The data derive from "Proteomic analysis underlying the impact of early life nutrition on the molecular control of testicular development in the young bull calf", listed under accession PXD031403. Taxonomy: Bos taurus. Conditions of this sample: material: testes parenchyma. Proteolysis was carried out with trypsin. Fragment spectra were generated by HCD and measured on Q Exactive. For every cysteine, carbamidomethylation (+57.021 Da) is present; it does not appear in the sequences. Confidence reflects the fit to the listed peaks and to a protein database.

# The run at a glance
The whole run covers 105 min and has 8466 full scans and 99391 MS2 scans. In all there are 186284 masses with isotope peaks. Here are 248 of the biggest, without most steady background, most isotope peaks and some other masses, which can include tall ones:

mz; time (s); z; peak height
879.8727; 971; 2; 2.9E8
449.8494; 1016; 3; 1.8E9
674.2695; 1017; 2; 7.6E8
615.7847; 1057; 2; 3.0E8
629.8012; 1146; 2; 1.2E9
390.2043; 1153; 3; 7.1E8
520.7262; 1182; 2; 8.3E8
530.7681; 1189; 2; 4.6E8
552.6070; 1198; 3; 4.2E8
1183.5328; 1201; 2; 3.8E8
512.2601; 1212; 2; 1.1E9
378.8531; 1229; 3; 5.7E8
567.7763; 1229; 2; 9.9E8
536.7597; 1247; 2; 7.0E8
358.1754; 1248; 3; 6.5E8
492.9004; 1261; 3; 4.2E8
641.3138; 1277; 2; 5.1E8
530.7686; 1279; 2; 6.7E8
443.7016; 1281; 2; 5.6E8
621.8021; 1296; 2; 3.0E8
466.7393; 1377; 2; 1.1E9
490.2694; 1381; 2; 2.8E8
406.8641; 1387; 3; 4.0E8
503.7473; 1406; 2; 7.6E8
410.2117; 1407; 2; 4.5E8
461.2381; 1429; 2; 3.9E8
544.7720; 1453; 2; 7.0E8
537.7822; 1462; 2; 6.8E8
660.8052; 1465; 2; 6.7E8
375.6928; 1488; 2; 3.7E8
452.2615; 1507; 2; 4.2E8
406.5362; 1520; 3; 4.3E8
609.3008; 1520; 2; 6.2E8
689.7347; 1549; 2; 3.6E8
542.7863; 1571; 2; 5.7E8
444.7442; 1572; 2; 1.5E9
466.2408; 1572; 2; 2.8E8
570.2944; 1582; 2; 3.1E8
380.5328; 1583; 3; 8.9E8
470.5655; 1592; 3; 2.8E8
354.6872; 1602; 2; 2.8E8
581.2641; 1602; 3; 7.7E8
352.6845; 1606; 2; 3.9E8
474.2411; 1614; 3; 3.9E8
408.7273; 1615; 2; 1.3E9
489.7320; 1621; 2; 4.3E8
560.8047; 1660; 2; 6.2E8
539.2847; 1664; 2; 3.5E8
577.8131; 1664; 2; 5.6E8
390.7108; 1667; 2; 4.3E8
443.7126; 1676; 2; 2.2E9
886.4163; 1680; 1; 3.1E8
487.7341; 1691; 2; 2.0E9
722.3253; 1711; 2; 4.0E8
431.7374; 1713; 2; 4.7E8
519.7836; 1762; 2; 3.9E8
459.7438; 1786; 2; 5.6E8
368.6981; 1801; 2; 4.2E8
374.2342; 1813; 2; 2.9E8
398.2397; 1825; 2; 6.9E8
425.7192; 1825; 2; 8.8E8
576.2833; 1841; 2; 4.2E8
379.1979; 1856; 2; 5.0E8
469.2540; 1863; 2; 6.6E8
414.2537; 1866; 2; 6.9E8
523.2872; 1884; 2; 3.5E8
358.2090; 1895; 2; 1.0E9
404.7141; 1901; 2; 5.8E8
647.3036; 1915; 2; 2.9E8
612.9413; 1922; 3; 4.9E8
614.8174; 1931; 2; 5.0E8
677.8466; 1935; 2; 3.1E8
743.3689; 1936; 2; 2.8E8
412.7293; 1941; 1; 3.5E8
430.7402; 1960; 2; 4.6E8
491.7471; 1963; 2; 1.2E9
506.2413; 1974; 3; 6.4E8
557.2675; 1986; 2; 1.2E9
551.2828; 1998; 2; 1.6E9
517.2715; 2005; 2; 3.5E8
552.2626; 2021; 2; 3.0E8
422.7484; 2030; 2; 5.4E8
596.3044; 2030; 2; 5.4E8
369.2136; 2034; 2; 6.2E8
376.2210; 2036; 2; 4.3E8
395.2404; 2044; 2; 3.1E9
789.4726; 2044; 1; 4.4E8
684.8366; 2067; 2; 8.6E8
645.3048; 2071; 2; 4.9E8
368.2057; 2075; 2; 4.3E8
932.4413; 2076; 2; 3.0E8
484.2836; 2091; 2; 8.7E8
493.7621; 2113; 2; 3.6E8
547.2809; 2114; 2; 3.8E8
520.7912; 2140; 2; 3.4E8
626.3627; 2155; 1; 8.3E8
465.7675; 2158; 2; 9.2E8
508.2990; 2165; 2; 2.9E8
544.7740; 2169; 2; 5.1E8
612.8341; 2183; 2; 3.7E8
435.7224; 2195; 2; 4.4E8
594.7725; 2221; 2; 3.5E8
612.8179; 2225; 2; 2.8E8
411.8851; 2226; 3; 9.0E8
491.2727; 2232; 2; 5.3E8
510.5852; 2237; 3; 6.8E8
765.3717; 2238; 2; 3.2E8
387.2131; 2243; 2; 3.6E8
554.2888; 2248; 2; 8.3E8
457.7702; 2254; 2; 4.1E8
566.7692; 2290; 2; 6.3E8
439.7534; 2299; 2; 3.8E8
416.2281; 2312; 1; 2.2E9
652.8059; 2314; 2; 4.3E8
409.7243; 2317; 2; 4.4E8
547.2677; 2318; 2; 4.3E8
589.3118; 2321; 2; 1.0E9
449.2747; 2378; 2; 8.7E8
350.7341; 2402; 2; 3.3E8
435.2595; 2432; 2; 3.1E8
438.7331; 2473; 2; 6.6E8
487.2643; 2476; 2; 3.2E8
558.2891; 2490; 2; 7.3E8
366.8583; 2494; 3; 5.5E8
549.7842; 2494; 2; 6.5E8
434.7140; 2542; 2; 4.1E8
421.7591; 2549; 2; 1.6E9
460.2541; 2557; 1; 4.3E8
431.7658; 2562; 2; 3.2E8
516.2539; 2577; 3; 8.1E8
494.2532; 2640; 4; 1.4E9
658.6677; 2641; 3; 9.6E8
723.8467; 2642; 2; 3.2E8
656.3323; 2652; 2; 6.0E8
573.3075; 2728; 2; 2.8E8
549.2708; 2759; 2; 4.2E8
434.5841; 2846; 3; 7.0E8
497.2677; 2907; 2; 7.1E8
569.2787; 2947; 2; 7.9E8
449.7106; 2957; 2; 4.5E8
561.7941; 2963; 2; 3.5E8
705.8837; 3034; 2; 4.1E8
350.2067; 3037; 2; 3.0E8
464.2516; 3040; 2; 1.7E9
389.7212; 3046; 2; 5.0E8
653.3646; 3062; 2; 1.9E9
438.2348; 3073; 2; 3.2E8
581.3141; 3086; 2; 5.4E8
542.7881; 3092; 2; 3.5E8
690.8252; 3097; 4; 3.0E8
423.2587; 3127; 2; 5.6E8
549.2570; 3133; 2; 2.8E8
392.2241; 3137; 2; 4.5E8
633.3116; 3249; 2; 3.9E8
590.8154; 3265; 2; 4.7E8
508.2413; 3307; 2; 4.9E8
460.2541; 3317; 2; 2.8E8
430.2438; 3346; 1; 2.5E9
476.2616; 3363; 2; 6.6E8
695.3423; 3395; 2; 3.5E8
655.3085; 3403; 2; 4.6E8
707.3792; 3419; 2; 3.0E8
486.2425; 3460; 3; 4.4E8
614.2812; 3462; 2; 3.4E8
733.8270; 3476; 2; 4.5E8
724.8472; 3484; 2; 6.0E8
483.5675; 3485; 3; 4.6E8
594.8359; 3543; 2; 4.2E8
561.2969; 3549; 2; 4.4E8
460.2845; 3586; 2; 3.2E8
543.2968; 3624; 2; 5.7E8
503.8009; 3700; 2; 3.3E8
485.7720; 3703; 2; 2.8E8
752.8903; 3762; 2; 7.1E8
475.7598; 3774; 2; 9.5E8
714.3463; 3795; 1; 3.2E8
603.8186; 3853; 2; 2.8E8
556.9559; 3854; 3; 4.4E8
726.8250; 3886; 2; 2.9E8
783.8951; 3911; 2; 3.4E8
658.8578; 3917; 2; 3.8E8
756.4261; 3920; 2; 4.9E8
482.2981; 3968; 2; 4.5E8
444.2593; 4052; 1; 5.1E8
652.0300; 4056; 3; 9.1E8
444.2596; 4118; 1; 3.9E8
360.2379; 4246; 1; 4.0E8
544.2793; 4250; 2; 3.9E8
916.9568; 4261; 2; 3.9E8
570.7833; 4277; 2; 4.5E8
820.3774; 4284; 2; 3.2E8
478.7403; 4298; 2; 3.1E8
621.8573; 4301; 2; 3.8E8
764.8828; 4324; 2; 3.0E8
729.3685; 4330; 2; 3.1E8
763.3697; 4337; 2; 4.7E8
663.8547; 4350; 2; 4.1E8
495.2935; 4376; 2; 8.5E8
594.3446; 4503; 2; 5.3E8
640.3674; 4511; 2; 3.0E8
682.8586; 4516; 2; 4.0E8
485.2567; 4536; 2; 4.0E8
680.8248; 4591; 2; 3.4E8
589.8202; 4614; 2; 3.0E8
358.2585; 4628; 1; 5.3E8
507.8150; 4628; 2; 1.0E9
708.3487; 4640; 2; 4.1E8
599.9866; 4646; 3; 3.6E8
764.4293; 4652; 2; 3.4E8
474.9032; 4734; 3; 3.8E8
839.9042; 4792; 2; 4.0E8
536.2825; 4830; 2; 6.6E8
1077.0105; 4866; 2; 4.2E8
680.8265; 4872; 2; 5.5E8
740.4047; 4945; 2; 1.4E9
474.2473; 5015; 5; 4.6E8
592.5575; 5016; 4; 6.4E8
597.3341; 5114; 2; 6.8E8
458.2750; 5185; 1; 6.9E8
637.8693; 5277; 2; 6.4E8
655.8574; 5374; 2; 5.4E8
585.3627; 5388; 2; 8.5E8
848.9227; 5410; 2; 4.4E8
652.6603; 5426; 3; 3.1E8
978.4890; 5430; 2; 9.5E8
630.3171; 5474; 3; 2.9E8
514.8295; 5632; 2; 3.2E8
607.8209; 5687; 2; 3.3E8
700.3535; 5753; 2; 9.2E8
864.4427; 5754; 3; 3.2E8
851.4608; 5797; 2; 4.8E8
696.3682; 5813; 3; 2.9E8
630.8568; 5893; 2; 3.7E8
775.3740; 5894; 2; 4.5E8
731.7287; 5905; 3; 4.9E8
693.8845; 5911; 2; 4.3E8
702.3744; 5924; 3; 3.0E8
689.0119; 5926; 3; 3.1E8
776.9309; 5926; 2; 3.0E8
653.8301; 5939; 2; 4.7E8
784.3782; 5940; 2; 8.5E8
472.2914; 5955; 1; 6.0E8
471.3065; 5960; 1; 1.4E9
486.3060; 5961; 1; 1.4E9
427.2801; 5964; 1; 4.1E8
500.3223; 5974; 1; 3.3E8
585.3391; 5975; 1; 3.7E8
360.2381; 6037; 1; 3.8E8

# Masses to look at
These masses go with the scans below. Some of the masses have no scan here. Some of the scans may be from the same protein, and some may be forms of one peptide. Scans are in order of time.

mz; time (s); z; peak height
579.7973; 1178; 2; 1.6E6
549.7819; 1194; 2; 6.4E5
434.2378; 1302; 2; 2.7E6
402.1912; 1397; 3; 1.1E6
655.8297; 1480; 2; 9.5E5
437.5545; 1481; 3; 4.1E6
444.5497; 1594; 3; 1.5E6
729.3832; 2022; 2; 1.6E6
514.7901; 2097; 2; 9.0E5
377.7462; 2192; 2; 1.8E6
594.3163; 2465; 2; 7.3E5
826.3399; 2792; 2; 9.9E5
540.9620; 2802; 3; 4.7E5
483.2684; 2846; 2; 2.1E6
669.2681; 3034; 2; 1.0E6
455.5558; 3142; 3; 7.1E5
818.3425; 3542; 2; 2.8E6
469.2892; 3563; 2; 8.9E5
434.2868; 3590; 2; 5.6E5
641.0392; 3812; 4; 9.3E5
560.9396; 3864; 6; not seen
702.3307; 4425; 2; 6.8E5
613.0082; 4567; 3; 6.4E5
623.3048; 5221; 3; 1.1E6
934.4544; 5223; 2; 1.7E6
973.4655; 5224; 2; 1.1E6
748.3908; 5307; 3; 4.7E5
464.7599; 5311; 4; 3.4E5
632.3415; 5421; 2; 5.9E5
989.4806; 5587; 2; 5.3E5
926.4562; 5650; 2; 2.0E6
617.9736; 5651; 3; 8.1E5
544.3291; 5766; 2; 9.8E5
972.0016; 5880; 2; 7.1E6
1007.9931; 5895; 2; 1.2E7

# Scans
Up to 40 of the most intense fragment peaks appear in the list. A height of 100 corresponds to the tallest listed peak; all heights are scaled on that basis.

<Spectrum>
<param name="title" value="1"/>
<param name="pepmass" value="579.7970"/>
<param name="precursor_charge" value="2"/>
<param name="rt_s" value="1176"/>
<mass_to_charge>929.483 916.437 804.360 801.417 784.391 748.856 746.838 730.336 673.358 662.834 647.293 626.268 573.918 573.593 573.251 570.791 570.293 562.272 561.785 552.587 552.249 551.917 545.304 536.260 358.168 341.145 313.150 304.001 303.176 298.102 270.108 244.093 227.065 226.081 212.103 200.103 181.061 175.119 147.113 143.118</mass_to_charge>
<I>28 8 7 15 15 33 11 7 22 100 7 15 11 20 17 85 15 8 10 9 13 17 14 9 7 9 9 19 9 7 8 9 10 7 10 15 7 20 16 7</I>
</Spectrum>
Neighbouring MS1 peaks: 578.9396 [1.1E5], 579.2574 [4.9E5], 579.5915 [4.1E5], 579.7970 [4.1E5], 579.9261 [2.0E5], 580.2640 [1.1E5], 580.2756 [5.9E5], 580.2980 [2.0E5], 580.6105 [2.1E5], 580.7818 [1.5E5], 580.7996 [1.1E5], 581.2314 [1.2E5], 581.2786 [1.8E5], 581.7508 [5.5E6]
Peak labels: y1 (175.119) | y2 (303.176) | y4 (545.304) | y5 (673.358) | y6 (801.417) | y8 (929.483) | b4 (358.168) | y6-NH3 (784.391) | b2-H2O (212.103) | b3-NH3 (270.108) | b4-NH3 (341.145) | precursor-H2O++ (570.791)
ID: QTGAQQELQR
Estimated probability: 99%
Protein: Outer kinetochore KNL1 complex subunit ZWINT (ZWINT, Q2TBH8)

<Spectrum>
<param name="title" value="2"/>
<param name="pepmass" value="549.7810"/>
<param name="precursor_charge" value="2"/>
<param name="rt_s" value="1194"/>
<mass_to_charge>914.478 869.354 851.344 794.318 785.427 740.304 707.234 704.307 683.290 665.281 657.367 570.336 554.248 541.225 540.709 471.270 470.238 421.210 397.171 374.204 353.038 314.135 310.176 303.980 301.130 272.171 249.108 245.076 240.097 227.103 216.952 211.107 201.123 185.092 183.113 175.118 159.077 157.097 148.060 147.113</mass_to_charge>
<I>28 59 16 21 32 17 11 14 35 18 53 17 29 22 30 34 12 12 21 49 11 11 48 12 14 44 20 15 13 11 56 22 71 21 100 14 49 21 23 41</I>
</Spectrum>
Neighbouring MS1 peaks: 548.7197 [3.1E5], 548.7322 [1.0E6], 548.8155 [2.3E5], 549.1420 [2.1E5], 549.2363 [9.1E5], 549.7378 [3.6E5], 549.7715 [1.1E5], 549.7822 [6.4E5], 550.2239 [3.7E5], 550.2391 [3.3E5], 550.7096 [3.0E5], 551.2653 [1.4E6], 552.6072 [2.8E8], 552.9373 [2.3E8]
Peak labels: y1 (175.118) | y2 (272.171) | y4 (471.270) | y5 (570.336) | y6 (657.367) | y7 (785.427) | y8 (914.478) | b2 (185.092) | b3 (314.135) | a2 (157.097)
ID: SPEQSVAQPR
Estimated probability: 99%
Protein: Condensin-2 complex subunit H2 (NCAPH2, Q3SZL8)

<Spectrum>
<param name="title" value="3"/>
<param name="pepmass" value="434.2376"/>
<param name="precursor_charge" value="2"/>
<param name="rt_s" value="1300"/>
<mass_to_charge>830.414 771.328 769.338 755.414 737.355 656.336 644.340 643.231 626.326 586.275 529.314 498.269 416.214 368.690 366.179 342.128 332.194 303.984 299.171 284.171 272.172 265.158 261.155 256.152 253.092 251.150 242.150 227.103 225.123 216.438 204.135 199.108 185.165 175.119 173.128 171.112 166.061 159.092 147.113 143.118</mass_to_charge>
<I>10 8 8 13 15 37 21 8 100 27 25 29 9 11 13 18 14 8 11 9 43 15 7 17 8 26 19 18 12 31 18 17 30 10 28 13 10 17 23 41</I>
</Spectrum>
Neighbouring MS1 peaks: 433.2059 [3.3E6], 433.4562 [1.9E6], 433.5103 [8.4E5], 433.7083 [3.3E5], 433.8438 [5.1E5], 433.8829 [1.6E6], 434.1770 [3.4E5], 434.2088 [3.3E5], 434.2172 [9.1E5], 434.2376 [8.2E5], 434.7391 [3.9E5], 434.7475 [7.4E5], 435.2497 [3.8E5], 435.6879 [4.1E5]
Peak labels: y1 (175.119) | y2 (272.172) | y4 (498.269) | y6 (626.326) | b2 (242.150) | b3 (299.171) | y7-NH3 (737.355) | y7-H2O++ (368.690) | b2-NH3 (225.123)
ID: LQGAPEPR
Estimated probability: 99%
Protein: Kinesin family member 13B (KIF13B, A0A3Q1NM85)

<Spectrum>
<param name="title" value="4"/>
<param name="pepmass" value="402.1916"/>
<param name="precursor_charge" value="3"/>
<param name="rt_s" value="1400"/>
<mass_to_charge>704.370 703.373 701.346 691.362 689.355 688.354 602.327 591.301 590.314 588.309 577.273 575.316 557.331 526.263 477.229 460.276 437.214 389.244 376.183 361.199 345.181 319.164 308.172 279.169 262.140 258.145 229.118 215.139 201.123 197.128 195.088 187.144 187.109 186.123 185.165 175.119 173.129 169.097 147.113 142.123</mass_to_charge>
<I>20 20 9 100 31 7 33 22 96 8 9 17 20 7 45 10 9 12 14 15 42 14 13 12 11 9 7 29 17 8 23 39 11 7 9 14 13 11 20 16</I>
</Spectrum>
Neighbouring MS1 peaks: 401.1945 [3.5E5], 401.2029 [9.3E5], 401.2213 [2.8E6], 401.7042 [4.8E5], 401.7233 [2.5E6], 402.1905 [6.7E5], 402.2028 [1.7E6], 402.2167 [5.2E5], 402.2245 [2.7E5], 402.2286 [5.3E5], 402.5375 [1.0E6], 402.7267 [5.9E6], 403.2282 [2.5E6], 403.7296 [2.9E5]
Peak labels: y1 (175.119) | y2 (361.199) | y4 (577.273) | b2 (186.123) | b2-NH3 (169.097)
ID: KGPETDSEWR
Estimated probability: 90%
Protein: Eukaryotic translation initiation factor 3 subunit A (EIF3A, E1B7R4)

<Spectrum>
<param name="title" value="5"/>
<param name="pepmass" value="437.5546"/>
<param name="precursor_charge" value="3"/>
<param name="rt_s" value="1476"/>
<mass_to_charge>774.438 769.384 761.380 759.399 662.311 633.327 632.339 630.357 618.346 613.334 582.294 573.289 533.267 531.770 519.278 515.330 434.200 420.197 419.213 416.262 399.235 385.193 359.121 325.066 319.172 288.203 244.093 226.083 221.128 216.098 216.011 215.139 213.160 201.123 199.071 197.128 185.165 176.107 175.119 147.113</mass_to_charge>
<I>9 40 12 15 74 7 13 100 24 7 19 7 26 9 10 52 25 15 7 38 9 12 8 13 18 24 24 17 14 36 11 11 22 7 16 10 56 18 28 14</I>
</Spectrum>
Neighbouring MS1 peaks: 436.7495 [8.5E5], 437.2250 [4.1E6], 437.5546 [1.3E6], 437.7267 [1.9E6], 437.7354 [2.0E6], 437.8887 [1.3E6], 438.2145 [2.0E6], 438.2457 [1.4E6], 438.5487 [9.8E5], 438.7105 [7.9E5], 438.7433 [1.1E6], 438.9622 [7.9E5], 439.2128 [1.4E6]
Peak labels: y1 (147.113) | y9++ (531.770) | y10++ (582.294) | y10-H2O++ (573.289) | a2 (221.128)
ID: FTNEDHLAVHK
Estimated probability: 90%
Protein: Cyclic AMP-dependent transcription factor ATF-2 (ATF2, A0A3Q1M1G7)
Probable co-eluting peptide: NEDVQLR, 2+, precursor 437.23. Ions: y1 (175.119) | b2 (244.093) | y2 (288.203) | b3 (359.121) | y3 (416.262) | y4 (515.330) | y5 (630.357) | y6 (759.399)

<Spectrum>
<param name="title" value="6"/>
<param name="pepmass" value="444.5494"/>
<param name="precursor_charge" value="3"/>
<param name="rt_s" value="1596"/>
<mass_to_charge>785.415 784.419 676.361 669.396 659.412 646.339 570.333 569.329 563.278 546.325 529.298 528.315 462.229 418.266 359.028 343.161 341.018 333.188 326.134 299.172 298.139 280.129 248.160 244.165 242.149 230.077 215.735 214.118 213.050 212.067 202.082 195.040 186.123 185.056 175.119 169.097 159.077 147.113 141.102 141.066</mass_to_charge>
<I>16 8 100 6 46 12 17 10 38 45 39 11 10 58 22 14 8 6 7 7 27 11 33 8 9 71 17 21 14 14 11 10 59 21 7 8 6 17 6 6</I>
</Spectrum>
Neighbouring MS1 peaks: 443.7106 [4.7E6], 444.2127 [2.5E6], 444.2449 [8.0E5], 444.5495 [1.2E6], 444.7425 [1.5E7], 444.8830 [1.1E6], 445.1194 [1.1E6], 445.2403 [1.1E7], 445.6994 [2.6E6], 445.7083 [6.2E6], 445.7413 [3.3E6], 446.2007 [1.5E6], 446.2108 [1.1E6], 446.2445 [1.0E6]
Peak labels: y1 (175.119) | a2 (159.077)
ID: GENSVHEIQYR
Estimated probability: 55%
Lower-ranked matches: something unlisted, 45%
Protein: Scavenger receptor cysteine-rich type 1 protein M130 (CD163, P85521), if the peptide is right

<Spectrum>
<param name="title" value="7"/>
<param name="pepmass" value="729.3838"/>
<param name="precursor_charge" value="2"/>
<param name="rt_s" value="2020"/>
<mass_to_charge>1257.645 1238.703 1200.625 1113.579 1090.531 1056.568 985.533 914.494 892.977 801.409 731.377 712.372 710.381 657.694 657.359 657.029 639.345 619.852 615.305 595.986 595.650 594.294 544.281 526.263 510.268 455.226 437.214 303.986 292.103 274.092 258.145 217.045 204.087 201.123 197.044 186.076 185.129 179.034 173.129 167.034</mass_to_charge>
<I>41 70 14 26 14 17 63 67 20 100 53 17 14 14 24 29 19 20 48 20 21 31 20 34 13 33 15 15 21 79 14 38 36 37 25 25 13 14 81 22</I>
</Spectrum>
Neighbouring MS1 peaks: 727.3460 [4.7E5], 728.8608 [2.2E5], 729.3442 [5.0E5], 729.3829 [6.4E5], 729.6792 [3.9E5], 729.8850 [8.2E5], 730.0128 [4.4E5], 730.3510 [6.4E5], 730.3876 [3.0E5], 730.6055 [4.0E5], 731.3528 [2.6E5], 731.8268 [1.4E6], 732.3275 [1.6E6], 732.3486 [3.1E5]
Peak labels: y9 (801.409) | y10 (914.494) | y11 (985.533) | y12 (1056.568) | y14 (1200.625) | y15 (1257.645) | b2 (201.123) | b3 (258.145) | b8 (657.359) | y7-H2O (615.305) | b6-H2O (455.226) | b7-H2O (526.263) | b8-H2O (639.345) | b9-H2O (710.381) | a2 (173.129) | int(AL) (185.129)
ID: TVGSGAALAPAGASAEK
Estimated probability: 90%
Protein: Kinesin family member 13B (KIF13B, A0A3Q1NM85)

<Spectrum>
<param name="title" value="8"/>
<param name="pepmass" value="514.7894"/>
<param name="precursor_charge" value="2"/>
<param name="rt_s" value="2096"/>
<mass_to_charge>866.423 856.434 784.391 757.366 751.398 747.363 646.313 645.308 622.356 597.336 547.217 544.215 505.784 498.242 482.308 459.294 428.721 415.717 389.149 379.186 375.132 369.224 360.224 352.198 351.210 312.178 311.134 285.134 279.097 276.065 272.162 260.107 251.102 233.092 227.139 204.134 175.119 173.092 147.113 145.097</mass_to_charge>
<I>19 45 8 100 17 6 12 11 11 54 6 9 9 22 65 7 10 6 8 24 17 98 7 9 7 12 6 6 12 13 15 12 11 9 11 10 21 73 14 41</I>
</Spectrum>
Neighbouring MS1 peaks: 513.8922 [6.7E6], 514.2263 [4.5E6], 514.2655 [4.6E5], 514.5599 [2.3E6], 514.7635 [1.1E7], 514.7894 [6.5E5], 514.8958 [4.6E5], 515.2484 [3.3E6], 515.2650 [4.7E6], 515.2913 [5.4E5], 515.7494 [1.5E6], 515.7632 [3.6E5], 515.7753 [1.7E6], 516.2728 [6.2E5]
Peak labels: y1 (147.113) | y6++ (351.210) | b3-NH3 (311.134) | precursor-H2O++ (505.784)
ID: QAQLQEALK
Estimated probability: 60%
Lower-ranked matches: something unlisted, 40%
Protein: Outer kinetochore KNL1 complex subunit ZWINT (ZWINT, Q2TBH8), if the peptide is right
Probable co-eluting peptide: TAVCDIPPR, 2+, precursor 514.76. Ions: b2 (173.092) | y1 (175.119) | b3 (272.162) | y3 (369.224) | y4 (482.308) | b5 (547.217) | y5 (597.336) | y6 (757.366) | y7 (856.434)

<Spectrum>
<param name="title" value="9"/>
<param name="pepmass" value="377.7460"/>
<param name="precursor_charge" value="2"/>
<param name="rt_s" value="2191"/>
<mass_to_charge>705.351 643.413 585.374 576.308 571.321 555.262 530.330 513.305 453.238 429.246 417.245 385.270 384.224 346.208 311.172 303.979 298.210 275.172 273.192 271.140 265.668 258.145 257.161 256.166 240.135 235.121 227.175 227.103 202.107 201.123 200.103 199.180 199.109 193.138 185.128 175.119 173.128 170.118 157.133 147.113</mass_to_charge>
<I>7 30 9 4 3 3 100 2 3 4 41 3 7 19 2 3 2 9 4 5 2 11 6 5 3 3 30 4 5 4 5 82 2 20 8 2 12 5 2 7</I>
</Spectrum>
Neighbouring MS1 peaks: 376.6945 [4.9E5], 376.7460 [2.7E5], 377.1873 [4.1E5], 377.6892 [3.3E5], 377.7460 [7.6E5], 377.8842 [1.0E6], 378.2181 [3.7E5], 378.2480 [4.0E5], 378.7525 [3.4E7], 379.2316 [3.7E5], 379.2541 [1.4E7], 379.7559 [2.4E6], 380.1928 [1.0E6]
Peak labels: y1 (147.113) | b3 (311.172)
ID: (pyro)-QAKAIIK
Estimated probability: 85%
Lower-ranked matches: something unlisted, 15%
Protein: C-X-C motif chemokine 11 (CXCL11, A9QWQ1)

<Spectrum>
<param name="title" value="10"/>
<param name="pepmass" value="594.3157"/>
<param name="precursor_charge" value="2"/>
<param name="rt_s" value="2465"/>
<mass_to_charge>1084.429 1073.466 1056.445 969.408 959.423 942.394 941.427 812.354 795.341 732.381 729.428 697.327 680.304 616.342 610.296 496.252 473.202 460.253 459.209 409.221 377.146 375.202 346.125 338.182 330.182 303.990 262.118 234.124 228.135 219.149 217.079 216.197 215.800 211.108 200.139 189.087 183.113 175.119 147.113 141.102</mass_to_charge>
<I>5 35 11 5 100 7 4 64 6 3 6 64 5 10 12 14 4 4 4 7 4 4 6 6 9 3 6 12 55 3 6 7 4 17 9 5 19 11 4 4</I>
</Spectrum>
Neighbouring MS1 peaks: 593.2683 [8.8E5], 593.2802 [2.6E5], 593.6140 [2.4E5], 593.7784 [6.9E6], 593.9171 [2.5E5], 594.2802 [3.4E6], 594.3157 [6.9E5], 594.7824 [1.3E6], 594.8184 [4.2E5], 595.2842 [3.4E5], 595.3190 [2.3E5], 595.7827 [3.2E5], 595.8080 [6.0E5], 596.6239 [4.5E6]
Peak labels: y1 (147.113) | y4 (460.253) | y6 (616.342) | y7 (729.428) | b3 (346.125) | b4 (459.209) | a2 (189.087)
ID: SEELIGVANQK
Estimated probability: 90%
Protein: HEAT repeat-containing protein 1 (HEATR1, F1MDU9)

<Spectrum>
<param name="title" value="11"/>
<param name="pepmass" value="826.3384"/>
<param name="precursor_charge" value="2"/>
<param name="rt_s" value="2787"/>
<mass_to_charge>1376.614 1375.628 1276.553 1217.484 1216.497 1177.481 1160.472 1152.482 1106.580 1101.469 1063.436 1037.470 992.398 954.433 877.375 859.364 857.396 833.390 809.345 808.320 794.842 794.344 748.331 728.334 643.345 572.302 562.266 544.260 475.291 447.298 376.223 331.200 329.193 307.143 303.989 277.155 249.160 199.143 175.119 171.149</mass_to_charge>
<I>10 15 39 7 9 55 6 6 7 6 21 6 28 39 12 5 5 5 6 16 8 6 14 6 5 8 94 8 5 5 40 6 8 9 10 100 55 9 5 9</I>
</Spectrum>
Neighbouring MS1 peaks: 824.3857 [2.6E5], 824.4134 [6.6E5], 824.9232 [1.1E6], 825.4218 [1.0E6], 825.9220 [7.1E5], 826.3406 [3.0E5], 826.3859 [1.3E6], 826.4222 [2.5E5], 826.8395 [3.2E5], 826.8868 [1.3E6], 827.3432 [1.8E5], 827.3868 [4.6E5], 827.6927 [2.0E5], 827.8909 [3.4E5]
Peak labels: y1 (175.119) | y5 (728.334) | y7 (954.433) | y8 (1101.469) | y9 (1216.497) | y8-CH4SO (1037.470) | precursor-CH4SO++ (794.344) | precursor-CH4SO++ M+1 (794.842)
ID: SGYQDM(ox)PEYENFR
Estimated probability: 90%
Protein: Protein transport protein Sec23A (SEC23A, A2VDL8)
Probable co-eluting peptide: YLVVNADEGEPGTCK, 2+, precursor 826.39. Ions: b2 (277.155) | y2 (307.143) | b3 (376.223) | b4 (475.291) | y5 (562.266) | y7 (748.331) | y8 (877.375) | y9 (992.398) | y10 (1063.436) | y11 (1177.481) | y12 (1276.553)

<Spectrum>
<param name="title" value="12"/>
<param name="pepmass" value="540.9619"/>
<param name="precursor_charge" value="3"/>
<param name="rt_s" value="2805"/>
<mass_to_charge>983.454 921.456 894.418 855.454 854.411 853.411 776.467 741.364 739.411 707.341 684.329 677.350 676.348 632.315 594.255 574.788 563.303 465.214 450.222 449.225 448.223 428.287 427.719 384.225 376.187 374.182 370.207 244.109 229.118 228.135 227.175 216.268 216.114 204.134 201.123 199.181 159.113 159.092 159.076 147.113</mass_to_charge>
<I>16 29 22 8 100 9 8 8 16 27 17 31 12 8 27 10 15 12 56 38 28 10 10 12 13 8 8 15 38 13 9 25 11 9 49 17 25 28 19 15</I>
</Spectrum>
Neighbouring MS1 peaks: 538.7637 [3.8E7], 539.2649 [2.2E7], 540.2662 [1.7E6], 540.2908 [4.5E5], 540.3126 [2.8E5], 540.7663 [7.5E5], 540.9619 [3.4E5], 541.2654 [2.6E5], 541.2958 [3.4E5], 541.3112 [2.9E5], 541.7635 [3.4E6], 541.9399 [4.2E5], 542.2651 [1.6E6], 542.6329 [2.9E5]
Peak labels: y1 (147.113) | b6 (684.329) | b10++ (574.788)
ID: RVPESDLVDHVVQK
Estimated probability: 60%
Lower-ranked matches: something unlisted, 40%
Protein: eIF-2-alpha kinase GCN2 (EIF2AK4, E1BAL6), if the peptide is right
Probable co-eluting peptide: VEFLECSAK, 2+, precursor 541.76. Ions: b2 (229.118) | b3 (376.187) | y4 (465.214) | y5 (594.255) | y6 (707.341) | y7 (854.411) | y8 (983.454)

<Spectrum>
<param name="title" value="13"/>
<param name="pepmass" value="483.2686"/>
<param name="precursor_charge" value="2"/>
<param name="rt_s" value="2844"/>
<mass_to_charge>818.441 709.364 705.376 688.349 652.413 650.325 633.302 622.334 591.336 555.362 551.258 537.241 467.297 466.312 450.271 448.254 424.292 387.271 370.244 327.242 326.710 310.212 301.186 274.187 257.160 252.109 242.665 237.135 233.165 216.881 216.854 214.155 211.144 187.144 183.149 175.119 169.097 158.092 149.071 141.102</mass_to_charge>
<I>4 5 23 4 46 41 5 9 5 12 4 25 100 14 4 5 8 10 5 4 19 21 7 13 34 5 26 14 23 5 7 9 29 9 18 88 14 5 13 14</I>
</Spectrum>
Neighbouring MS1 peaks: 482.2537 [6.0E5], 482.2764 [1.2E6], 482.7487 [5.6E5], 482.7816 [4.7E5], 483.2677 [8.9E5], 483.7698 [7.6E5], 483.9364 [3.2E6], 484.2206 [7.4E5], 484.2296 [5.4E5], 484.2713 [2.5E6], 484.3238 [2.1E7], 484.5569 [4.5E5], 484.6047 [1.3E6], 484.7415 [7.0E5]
Peak labels: y5 (591.336) | y6 (705.376) | y6-NH3 (688.349) | a2 (233.165)
ID: FINIETTK
Estimated probability: 90%
Protein: protein disulfide-isomerase (PDIA2, F1N602)

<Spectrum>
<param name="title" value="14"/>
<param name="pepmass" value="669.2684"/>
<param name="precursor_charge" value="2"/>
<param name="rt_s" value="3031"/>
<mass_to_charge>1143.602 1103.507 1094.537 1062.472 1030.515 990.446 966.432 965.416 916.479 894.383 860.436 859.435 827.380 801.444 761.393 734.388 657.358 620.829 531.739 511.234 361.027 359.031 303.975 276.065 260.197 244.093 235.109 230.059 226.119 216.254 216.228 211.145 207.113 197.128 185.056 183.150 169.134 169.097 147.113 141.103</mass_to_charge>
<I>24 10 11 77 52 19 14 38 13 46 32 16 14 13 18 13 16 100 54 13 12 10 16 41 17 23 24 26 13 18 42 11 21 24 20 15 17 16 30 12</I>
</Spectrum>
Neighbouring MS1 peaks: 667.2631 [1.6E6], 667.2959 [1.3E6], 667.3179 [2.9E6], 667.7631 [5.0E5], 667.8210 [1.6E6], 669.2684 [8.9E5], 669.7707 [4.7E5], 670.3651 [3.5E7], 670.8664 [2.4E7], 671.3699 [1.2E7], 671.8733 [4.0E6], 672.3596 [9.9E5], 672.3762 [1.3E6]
Peak labels: y1 (147.113) | y4 (511.234) | y7 (894.383) | y8 (965.416) | y9 (1062.472) | y9++ (531.739) | b2 (276.065) | int(PAG) (226.119)
ID: CDPAGYYCGFK
Estimated probability: 99%
Protein: Proteasome subunit alpha type-6 (PSMA6, Q2YDE4)

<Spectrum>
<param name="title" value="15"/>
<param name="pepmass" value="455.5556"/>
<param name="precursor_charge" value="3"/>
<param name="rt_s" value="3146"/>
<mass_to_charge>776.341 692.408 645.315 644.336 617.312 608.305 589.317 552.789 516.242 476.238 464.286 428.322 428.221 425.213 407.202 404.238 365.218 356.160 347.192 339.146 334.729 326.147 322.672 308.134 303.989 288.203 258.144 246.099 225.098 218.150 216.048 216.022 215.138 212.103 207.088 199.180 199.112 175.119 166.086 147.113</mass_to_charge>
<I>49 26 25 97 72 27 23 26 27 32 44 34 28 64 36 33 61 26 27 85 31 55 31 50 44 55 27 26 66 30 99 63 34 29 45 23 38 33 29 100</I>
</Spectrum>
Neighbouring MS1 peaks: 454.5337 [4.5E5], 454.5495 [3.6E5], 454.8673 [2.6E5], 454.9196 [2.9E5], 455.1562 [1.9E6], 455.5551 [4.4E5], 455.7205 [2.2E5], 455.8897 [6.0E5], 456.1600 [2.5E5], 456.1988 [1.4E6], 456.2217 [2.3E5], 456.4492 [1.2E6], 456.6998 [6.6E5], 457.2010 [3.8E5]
Peak labels: y1 (147.113) | y3 (347.192) | y4 (476.238) | y5 (589.317) | y9++ (552.789) | y10++ (617.312) | b6 (776.341) | y2-H2O (258.144) | y10-H2O++ (608.305)
ID: MERFPDLEAEK
Estimated probability: 99%
Protein: Coiled-coil domain-containing protein 25 (CCDC25, Q3SZX8)

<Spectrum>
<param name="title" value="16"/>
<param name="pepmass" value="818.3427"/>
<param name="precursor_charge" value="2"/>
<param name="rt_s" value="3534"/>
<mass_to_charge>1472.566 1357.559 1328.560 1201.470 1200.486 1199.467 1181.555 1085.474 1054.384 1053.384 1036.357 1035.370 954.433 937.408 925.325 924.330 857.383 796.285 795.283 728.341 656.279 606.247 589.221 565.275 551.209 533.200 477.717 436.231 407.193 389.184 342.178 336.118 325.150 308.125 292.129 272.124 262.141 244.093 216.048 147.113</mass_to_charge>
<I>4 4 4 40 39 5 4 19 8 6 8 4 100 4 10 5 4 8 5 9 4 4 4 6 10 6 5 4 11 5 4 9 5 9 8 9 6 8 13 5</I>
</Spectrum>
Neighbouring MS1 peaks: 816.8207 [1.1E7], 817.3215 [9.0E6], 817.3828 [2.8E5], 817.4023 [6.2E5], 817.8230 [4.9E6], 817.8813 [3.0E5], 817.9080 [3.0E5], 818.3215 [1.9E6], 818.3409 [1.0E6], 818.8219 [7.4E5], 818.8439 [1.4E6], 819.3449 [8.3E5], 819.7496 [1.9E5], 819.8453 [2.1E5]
Against scan 11, the neutral mass is about 15.99 Da lighter. Shared peaks include scan 11's y5 and y7. Moved by the same mass: that scan's y8 to 1085.474.
Peak labels: y3 (436.231) | y4 (565.275) | y5 (728.341) | y6 (857.383) | y7 (954.433) | y7++ (477.717) | y8 (1085.474) | y10 (1328.560) | b3 (308.125) | b5 (551.209) | y7-NH3 (937.408) | b5-H2O (533.200) | b9-NH3 (1054.384) | int(QD) (244.093) | int(YQ) (292.129)
ID: SGYQDMPEYENFR
Estimated probability: 99%
Protein: Protein transport protein Sec23A (SEC23A, A2VDL8)

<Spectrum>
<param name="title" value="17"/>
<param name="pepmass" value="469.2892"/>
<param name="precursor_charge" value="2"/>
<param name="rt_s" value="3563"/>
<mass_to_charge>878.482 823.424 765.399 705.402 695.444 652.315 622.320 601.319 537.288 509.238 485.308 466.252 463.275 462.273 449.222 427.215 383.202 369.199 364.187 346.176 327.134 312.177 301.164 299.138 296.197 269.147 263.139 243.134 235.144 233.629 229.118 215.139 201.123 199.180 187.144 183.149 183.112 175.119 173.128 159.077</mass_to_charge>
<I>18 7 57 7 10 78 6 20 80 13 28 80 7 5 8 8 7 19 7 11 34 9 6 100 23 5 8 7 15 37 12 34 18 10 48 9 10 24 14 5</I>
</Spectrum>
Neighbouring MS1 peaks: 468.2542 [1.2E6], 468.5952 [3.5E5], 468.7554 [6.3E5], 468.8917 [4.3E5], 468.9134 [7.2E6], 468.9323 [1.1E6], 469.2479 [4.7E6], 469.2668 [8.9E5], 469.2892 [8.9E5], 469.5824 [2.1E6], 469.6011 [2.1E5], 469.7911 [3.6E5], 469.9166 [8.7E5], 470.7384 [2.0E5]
Peak labels: y4 (485.308) | y6 (695.444) | b2 (243.134) | a2 (215.139)
ID: LEPIPQLK
Estimated probability: 90%
Protein: Store-operated calcium entry-associated regulatory factor (SARAF, Q08E24)
Probable co-eluting peptide: YYVTIIDAPGHR, 3+, precursor 468.91. Ions: y1 (175.119) | y2 (312.177) | b2 (327.134) | y3 (369.199) | y4 (466.252) | y5 (537.288) | y6 (652.315) | y7 (765.399) | y8 (878.482)

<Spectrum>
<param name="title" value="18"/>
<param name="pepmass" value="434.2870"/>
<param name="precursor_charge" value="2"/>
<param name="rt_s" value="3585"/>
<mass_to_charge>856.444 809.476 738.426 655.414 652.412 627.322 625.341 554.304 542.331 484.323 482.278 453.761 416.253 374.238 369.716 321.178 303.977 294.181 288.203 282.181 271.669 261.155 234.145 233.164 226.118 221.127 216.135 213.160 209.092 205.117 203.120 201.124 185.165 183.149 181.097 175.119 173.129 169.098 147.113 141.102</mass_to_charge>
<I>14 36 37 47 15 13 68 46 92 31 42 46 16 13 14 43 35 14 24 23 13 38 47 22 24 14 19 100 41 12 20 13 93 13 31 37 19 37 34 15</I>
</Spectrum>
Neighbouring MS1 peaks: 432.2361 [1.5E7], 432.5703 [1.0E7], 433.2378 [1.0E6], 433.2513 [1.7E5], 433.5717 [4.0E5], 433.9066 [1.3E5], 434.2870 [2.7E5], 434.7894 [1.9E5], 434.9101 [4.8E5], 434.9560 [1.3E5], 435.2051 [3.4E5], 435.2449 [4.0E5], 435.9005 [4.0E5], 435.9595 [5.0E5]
Peak labels: y1 (147.113) | y2 (261.155) | y3 (374.238) | y5 (542.331) | y5++ (271.669) | y6 (655.414) | b2 (213.160) | a2 (185.165) | int(LPA) (282.181)
ID: VLLPAINK
Estimated probability: 99%
Protein: HEAT repeat-containing protein 1 (HEATR1, F1MDU9)

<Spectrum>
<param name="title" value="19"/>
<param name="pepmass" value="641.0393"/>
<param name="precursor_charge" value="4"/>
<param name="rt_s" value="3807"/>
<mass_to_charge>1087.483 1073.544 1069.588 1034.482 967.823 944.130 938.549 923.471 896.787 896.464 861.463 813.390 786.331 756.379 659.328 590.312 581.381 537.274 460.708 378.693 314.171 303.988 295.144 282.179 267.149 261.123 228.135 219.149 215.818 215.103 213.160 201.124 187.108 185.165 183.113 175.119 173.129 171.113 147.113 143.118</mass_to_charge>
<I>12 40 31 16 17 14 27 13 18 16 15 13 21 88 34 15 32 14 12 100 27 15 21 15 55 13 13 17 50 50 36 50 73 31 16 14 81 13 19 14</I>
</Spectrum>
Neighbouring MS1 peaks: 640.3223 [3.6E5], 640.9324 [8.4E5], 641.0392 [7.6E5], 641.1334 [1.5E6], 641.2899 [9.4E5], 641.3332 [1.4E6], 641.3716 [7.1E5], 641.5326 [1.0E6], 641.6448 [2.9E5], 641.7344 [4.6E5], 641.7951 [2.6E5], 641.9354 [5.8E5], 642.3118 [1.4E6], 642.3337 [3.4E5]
Peak labels: y1 (175.119) | y5 (659.328) | y6 (756.379) | y6++ (378.693) | y9 (1087.483) | b2 (295.144) | a2 (267.149)
ID: FFLSDGHESPPPYSEDPPYSHR
Estimated probability: 60%
Lower-ranked matches: something unlisted, 40%
Protein: Store-operated calcium entry-associated regulatory factor (SARAF, Q08E24), if the peptide is right

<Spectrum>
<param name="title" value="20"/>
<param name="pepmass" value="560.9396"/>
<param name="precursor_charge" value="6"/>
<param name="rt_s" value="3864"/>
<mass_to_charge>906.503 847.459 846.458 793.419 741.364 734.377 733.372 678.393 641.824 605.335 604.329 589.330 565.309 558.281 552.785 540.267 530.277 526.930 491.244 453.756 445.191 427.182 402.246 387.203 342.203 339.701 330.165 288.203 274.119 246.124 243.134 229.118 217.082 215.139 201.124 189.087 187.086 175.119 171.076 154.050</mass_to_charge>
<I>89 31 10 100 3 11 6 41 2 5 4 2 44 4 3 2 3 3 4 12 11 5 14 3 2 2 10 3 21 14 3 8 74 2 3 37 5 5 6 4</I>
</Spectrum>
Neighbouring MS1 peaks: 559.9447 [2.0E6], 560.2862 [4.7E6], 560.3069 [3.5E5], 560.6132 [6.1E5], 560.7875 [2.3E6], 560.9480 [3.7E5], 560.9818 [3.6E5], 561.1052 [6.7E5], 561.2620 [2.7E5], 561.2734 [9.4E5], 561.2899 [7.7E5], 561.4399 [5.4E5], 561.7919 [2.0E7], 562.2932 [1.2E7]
Peak labels: y1 (175.119) | y2 (288.203) | y5 (678.393) | y5++ (339.701) | y6 (793.419) | b2 (217.082) | b3 (330.165) | b4 (445.191) | b4-H2O (427.182) | a2 (189.087) | int(TV) (201.124) | int(DL) (229.118)
ID: TDLDVAYKFGKTVVSCEGYESSEDQYVLR as its M+2 isotope
Estimated probability: 90%
Protein: Store-operated calcium entry-associated regulatory factor (SARAF, Q08E24)

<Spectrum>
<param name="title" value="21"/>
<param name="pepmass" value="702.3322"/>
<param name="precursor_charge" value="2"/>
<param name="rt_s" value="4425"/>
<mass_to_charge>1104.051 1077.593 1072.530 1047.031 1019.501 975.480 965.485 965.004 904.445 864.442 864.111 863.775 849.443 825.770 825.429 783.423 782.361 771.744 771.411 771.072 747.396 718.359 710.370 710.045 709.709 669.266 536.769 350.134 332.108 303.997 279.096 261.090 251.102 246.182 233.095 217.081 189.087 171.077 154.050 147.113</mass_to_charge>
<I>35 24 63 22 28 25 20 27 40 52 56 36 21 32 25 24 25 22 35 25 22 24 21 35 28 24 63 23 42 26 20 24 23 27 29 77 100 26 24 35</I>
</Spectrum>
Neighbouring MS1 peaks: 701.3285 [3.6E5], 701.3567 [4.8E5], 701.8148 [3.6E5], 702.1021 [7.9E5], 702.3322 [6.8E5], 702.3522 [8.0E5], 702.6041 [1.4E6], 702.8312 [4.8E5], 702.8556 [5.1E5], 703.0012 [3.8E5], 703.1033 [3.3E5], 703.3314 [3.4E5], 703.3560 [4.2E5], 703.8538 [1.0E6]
Peak labels: y1 (147.113) | y6 (718.359) | y7 (904.445) | y8 (975.480) | y9 (1072.530) | y9++ (536.769) | b2 (261.090) | a2 (233.095)
ID: EMAPAWEELAEK
Estimated probability: 99%
Protein: protein disulfide-isomerase (PDIA2, F1N602)

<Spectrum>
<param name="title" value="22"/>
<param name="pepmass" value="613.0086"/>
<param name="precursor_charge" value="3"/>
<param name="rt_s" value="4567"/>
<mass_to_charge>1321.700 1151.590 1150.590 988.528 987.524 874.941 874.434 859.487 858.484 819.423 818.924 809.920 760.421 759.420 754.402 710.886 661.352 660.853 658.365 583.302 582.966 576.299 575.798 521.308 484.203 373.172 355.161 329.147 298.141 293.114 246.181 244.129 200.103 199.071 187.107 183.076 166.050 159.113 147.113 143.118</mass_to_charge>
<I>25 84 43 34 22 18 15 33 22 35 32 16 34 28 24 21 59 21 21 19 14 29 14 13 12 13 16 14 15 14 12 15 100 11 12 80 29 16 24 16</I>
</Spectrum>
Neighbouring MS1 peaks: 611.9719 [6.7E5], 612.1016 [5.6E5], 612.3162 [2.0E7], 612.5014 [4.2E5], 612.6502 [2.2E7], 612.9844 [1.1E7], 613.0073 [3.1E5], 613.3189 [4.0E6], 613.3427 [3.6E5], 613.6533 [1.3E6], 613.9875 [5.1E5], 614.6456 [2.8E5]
Peak labels: none
ID: not identified

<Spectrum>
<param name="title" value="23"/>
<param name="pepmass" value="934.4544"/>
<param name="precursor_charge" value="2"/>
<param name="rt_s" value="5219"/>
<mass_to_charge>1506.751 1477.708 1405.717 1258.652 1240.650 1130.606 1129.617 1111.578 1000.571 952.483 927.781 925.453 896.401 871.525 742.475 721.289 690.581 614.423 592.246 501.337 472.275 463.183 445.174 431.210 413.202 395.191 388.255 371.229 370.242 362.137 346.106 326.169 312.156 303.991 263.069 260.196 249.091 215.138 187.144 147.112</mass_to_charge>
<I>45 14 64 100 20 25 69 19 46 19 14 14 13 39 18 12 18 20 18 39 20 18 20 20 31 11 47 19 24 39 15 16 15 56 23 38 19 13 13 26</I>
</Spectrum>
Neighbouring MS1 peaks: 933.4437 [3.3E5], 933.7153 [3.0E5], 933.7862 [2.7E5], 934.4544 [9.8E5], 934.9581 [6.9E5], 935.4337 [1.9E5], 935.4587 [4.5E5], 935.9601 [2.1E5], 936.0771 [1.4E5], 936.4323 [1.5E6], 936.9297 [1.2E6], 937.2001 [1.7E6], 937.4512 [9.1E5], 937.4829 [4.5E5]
Peak labels: y1 (147.112) | y2 (260.196) | y3 (388.255) | y4 (501.337) | y5 (614.423) | y6 (742.475) | y7 (871.525) | y8 (1000.571) | y9 (1129.617) | y10 (1258.652) | y11 (1405.717) | y12 (1506.751) | b3 (362.137) | b4 (463.183) | y3-H2O (370.242) | y3-NH3 (371.229) | y10-H2O (1240.650) | b4-H2O (445.174) | b5-H2O (592.246) | b6-H2O (721.289) | precursor-H2O++ (925.453) | int(M(ox)T) (249.091) | int(DM(ox)) (263.069)
ID: VDM(ox)TFEEEEQLLQLK
Estimated probability: 99%
Protein: peptidylprolyl isomerase (FKBP8, A0A3Q1LK42)

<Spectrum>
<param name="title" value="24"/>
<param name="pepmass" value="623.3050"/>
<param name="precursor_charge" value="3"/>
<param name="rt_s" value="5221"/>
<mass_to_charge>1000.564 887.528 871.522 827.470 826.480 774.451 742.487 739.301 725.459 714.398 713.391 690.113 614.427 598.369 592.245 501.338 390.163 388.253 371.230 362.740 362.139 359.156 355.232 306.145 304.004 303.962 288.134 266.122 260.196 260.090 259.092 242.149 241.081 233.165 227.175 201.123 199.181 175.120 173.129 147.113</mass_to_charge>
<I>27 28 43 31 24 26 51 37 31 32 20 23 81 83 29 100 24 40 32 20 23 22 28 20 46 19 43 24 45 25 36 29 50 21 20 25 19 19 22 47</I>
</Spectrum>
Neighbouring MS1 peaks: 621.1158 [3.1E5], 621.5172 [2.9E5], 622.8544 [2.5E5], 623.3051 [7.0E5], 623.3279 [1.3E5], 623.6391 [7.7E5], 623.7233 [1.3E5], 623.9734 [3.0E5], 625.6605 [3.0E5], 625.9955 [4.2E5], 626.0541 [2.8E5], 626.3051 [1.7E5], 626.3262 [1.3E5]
The same neutral mass as scan 23, in a different charge state and at about the same time. The peaks in common include that scan's y1, y2, y3, y4, y5, y6, y7 and y8.
Peak labels: y1 (147.113) | y2 (260.196) | y3 (388.253) | y4 (501.338) | y5 (614.427) | y6 (742.487) | y7 (871.522) | y8 (1000.564) | b3 (362.139) | b6 (739.301) | y3-NH3 (371.230) | y6-NH3 (725.459) | b5-H2O (592.245) | int(LL-CO) (199.181) | int(LL) (227.175) | int(EE-H2O) (241.081) | int(QL) (242.149) | int(EE) (259.092) | int(QLL) (355.232)
ID: VDM(ox)TFEEEEQLLQLK
Estimated probability: 99%
Protein: peptidylprolyl isomerase (FKBP8, A0A3Q1LK42)

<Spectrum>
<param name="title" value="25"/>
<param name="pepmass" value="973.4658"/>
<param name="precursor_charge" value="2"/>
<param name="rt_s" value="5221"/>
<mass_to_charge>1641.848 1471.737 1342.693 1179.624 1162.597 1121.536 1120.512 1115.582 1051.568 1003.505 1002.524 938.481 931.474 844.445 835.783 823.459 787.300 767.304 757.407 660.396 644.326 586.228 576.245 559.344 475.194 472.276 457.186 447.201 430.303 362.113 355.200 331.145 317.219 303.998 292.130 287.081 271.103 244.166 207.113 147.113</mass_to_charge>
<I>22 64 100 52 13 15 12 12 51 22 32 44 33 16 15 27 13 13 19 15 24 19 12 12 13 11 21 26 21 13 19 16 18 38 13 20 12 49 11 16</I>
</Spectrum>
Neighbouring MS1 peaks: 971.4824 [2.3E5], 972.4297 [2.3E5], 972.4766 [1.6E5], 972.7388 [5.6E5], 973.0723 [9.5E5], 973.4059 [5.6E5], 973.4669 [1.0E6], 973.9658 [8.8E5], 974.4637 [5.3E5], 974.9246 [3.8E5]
Peak labels: y1 (147.113) | y3 (317.219) | y4 (430.303) | y5 (559.344) | y6 (660.396) | y7 (823.459) | y8 (938.481) | y9 (1051.568) | y10 (1179.624) | y11 (1342.693) | y12 (1471.737) | y14 (1641.848) | b4 (362.113) | b5 (475.194) | b7 (767.304) | y10-NH3 (1162.597) | b3-H2O (287.081) | b5-H2O (457.186) | b6-H2O (586.228) | a5 (447.201) | int(YQ) (292.130) | int(CGL) (331.145)
ID: GSCGLEYQLDYTELGLK
Estimated probability: 99%
Protein: Store-operated calcium entry-associated regulatory factor (SARAF, Q08E24)

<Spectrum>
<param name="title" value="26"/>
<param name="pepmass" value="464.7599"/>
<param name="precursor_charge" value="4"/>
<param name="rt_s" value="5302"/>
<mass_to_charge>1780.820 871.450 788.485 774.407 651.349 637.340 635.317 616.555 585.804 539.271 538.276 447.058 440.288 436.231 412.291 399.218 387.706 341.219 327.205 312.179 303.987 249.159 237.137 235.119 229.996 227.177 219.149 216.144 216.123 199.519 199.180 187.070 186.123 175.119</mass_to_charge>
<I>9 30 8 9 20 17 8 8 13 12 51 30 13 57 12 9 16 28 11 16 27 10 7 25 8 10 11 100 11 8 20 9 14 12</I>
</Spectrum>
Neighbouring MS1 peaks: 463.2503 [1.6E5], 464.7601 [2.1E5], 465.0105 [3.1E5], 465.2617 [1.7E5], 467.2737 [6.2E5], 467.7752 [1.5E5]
Peak labels: y1 (175.119) | y2 (312.179) | y4 (538.276) | y5 (637.340) | y6 (774.407) | y6++ (387.706) | y7 (871.450) | y7++ (436.231) | y10++ (585.804) | b2 (227.177) | b3 (341.219) | b4 (440.288) | a2 (199.180) | a4 (412.291) | int(DA) (187.070) | int(PH) (235.119) | int(HV) (237.137) | int(INV) (327.205)
ID: IINVFVDALPHVPEHR
Estimated probability: 99%
Protein: HEAT repeat-containing protein 1 (HEATR1, F1MDU9)

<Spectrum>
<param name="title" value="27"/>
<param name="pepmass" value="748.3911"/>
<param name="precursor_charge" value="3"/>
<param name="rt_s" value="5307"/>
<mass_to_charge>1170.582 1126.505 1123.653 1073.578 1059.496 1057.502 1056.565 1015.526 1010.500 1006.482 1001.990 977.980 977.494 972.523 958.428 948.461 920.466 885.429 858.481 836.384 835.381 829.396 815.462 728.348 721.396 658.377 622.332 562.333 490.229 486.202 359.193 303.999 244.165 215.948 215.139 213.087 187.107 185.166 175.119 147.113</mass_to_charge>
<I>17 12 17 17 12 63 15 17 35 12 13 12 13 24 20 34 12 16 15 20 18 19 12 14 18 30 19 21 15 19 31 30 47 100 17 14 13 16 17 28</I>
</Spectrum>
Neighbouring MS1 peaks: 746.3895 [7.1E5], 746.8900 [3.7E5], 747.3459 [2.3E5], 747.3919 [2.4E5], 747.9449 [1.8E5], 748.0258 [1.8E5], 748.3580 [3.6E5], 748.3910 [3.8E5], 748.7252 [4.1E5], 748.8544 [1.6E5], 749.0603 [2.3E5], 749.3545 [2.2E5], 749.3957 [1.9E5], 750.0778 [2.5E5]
Peak labels: y1 (147.113) | y2 (244.165) | y6 (658.377) | y8 (858.481) | y9 (972.523) | y10 (1073.578) | b7 (829.396) | b8 (958.428) | b9 (1057.502) | b10 (1170.582) | y10-NH3 (1056.565) | b13-NH3++ (728.348)
ID: ATYQEHVEVITNSLTEALPK
Estimated probability: 90%
Protein: Outer kinetochore KNL1 complex subunit ZWINT (ZWINT, Q2TBH8)
Probable co-eluting peptide: RCFIEEIPDETMVIGNYR, 3+, precursor 748.03. Ions: y1 (175.119) | y5 (622.332) | y6 (721.396) | b6 (835.381) | b7 (948.461)

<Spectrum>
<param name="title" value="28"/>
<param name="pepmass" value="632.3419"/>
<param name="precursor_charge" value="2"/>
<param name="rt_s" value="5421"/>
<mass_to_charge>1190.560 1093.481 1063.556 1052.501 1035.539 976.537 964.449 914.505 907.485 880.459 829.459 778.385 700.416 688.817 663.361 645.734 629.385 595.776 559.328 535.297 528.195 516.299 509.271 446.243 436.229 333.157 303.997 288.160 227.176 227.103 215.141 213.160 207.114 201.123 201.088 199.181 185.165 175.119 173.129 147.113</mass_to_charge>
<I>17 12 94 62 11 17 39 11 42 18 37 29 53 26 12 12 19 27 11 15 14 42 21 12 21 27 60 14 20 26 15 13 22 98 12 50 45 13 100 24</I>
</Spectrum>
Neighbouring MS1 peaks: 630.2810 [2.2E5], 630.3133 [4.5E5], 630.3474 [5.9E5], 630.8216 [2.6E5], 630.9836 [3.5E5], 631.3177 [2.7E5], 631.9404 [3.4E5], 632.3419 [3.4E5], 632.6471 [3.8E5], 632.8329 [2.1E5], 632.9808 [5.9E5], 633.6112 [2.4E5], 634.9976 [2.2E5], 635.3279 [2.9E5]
Peak labels: y1 (175.119) | y4 (516.299) | y5 (629.385) | y6 (700.416) | y7 (829.459) | y8 (976.537) | y9 (1063.556) | b2 (201.123) | b3 (288.160) | a2 (173.129) | int(EA) (201.088)
ID: TVSFEALPIMR
Estimated probability: 99%
Protein: Ankyrin repeat domain 28 (ANKRD28, A0AAA9SKI3)
Probable co-eluting peptide: IINAFFPEGEDQVNFR, 3+, precursor 632.65. Ions: b2 (227.176) | y3 (436.229) | y4 (535.297) | b5 (559.328) | y5 (663.361) | y6 (778.385) | y8 (964.449)

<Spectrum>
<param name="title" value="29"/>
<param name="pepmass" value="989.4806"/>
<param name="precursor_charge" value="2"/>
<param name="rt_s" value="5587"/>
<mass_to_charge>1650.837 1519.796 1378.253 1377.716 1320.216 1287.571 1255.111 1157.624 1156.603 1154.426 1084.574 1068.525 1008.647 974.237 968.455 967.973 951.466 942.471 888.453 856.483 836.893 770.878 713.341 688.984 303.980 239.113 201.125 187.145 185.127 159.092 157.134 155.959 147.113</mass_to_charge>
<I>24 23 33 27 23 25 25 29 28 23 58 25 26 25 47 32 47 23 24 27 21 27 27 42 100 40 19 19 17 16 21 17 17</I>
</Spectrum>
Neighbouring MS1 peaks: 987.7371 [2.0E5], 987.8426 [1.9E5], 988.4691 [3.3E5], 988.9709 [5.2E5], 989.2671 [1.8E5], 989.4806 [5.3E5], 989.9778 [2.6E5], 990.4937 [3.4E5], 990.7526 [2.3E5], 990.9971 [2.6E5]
Peak labels: none
ID: no confident match

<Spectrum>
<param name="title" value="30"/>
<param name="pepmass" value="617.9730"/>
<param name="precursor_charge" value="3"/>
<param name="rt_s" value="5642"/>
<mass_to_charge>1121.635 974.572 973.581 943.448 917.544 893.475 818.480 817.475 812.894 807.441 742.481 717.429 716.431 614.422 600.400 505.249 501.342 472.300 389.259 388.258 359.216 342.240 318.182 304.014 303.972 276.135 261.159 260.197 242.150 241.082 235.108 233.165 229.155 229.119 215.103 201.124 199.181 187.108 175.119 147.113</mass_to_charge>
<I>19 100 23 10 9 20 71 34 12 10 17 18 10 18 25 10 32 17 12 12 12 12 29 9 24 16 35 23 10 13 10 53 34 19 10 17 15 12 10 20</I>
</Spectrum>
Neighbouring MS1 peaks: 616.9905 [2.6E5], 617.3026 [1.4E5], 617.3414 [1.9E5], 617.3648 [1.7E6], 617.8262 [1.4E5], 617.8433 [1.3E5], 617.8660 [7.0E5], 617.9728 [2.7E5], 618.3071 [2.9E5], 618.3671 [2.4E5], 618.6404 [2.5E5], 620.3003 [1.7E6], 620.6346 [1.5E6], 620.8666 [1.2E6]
Compared with scan 24, this peptide measures about 16.00 Da lighter. The peaks in common include that scan's y1, y2, y3, y4, y5 and y6.
Peak labels: y1 (147.113) | y2 (260.197) | y3 (388.258) | y4 (501.342) | y5 (614.422) | y6 (742.481) | b2 (215.103) | a2 (187.108)
ID: VDMTFEEEEQLLQLK
Estimated probability: 99%
Protein: peptidylprolyl isomerase (FKBP8, A0A3Q1LK42)

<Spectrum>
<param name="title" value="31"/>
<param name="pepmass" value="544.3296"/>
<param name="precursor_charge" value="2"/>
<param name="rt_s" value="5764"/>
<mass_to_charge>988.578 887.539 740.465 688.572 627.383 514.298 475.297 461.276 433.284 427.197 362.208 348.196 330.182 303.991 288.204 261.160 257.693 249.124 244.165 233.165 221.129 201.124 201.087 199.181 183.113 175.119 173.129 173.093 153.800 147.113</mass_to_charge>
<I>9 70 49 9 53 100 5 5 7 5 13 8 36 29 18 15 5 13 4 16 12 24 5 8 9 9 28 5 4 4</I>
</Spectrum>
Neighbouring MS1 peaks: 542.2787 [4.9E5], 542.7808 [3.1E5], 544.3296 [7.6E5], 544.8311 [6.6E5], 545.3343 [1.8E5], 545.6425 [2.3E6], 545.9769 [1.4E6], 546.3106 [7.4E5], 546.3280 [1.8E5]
Peak labels: y1 (175.119) | y2 (288.204) | y4 (514.298) | y5 (627.383) | y6 (740.465) | y7 (887.539) | y8 (988.578) | b2 (201.124) | b3 (348.196) | b4 (461.276) | b2-H2O (183.113) | b3-H2O (330.182) | a2 (173.129) | a4 (433.284) | int(TF-CO) (221.129) | int(FL-CO) (233.165) | int(TF) (249.124) | int(FL) (261.160) | int(TFL) (362.208)
ID: VTFLLPELR
Estimated probability: 99%
Protein: Leucine-rich repeat and WD repeat-containing protein 1 (LRWD1, F1N397)

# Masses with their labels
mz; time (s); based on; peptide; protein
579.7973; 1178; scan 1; QTGAQQELQR; ZWINT
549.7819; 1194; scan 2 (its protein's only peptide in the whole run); SPEQSVAQPR; NCAPH2 (rests on one peptide)
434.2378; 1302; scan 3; LQGAPEPR; KIF13B
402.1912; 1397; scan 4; KGPETDSEWR; EIF3A
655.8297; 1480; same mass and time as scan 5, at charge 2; FTNEDHLAVHK; ATF2
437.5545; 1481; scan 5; FTNEDHLAVHK; ATF2
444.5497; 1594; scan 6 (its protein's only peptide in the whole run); GENSVHEIQYR (uncertain); CD163, if the peptide is right (rests on one peptide)
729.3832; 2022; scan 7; TVGSGAALAPAGASAEK; KIF13B
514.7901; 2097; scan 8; QAQLQEALK (uncertain); ZWINT, if the peptide is right
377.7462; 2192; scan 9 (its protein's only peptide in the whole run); (pyro)-QAKAIIK; CXCL11 (rests on one peptide)
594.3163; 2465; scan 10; SEELIGVANQK; HEATR1
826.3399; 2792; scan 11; SGYQDM(ox)PEYENFR; SEC23A
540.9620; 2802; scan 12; RVPESDLVDHVVQK (uncertain); EIF2AK4, if the peptide is right
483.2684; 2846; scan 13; FINIETTK; PDIA2
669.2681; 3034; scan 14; CDPAGYYCGFK; PSMA6
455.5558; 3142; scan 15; MERFPDLEAEK; CCDC25
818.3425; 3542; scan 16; SGYQDMPEYENFR; SEC23A
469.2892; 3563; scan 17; LEPIPQLK; SARAF
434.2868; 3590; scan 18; VLLPAINK; HEATR1
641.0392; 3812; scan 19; FFLSDGHESPPPYSEDPPYSHR (uncertain); SARAF, if the peptide is right
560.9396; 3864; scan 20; TDLDVAYKFGKTVVSCEGYESSEDQYVLR as its M+2 isotope; SARAF
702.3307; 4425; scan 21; EMAPAWEELAEK; PDIA2
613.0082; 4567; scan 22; unassigned; -
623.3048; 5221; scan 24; VDM(ox)TFEEEEQLLQLK; FKBP8
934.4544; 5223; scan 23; VDM(ox)TFEEEEQLLQLK; FKBP8
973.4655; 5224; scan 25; GSCGLEYQLDYTELGLK; SARAF
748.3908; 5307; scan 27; ATYQEHVEVITNSLTEALPK; ZWINT
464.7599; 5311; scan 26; IINVFVDALPHVPEHR; HEATR1
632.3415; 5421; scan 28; TVSFEALPIMR; ANKRD28
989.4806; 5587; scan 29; unassigned; -
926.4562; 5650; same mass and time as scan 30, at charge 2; VDMTFEEEEQLLQLK; FKBP8
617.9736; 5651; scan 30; VDMTFEEEEQLLQLK; FKBP8
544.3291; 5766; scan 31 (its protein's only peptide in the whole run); VTFLLPELR; LRWD1 (rests on one peptide)
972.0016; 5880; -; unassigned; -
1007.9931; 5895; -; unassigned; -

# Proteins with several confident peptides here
- Scans 1 and 27: 2 peptides of Outer kinetochore KNL1 complex subunit ZWINT (ZWINT, Q2TBH8). These scans cover residues 101-120 and 178-187 of its 286 residues. Scan 8 may belong here too.
- Scans 3 and 7: 2 peptides of Kinesin family member 13B (KIF13B, A0A3Q1NM85). These scans cover residues 1742-1758 and 1967-1974 of its 2018 residues.
- Scans 10, 18 and 26: 3 peptides of HEAT repeat-containing protein 1 (HEATR1, F1MDU9). These scans cover residues 656-666, 1382-1397 and 1822-1829 of its 2145 residues.
- Scans 13 and 21: 2 peptides of protein disulfide-isomerase (PDIA2, F1N602). These scans cover residues 483-490 and 568-579 of its 680 residues.
- Scans 17, 20 and 25: 3 peptides of Store-operated calcium entry-associated regulatory factor (SARAF, Q08E24). These scans cover residues 58-65 and 99-144 of its 335 residues. Scan 19 may belong here too.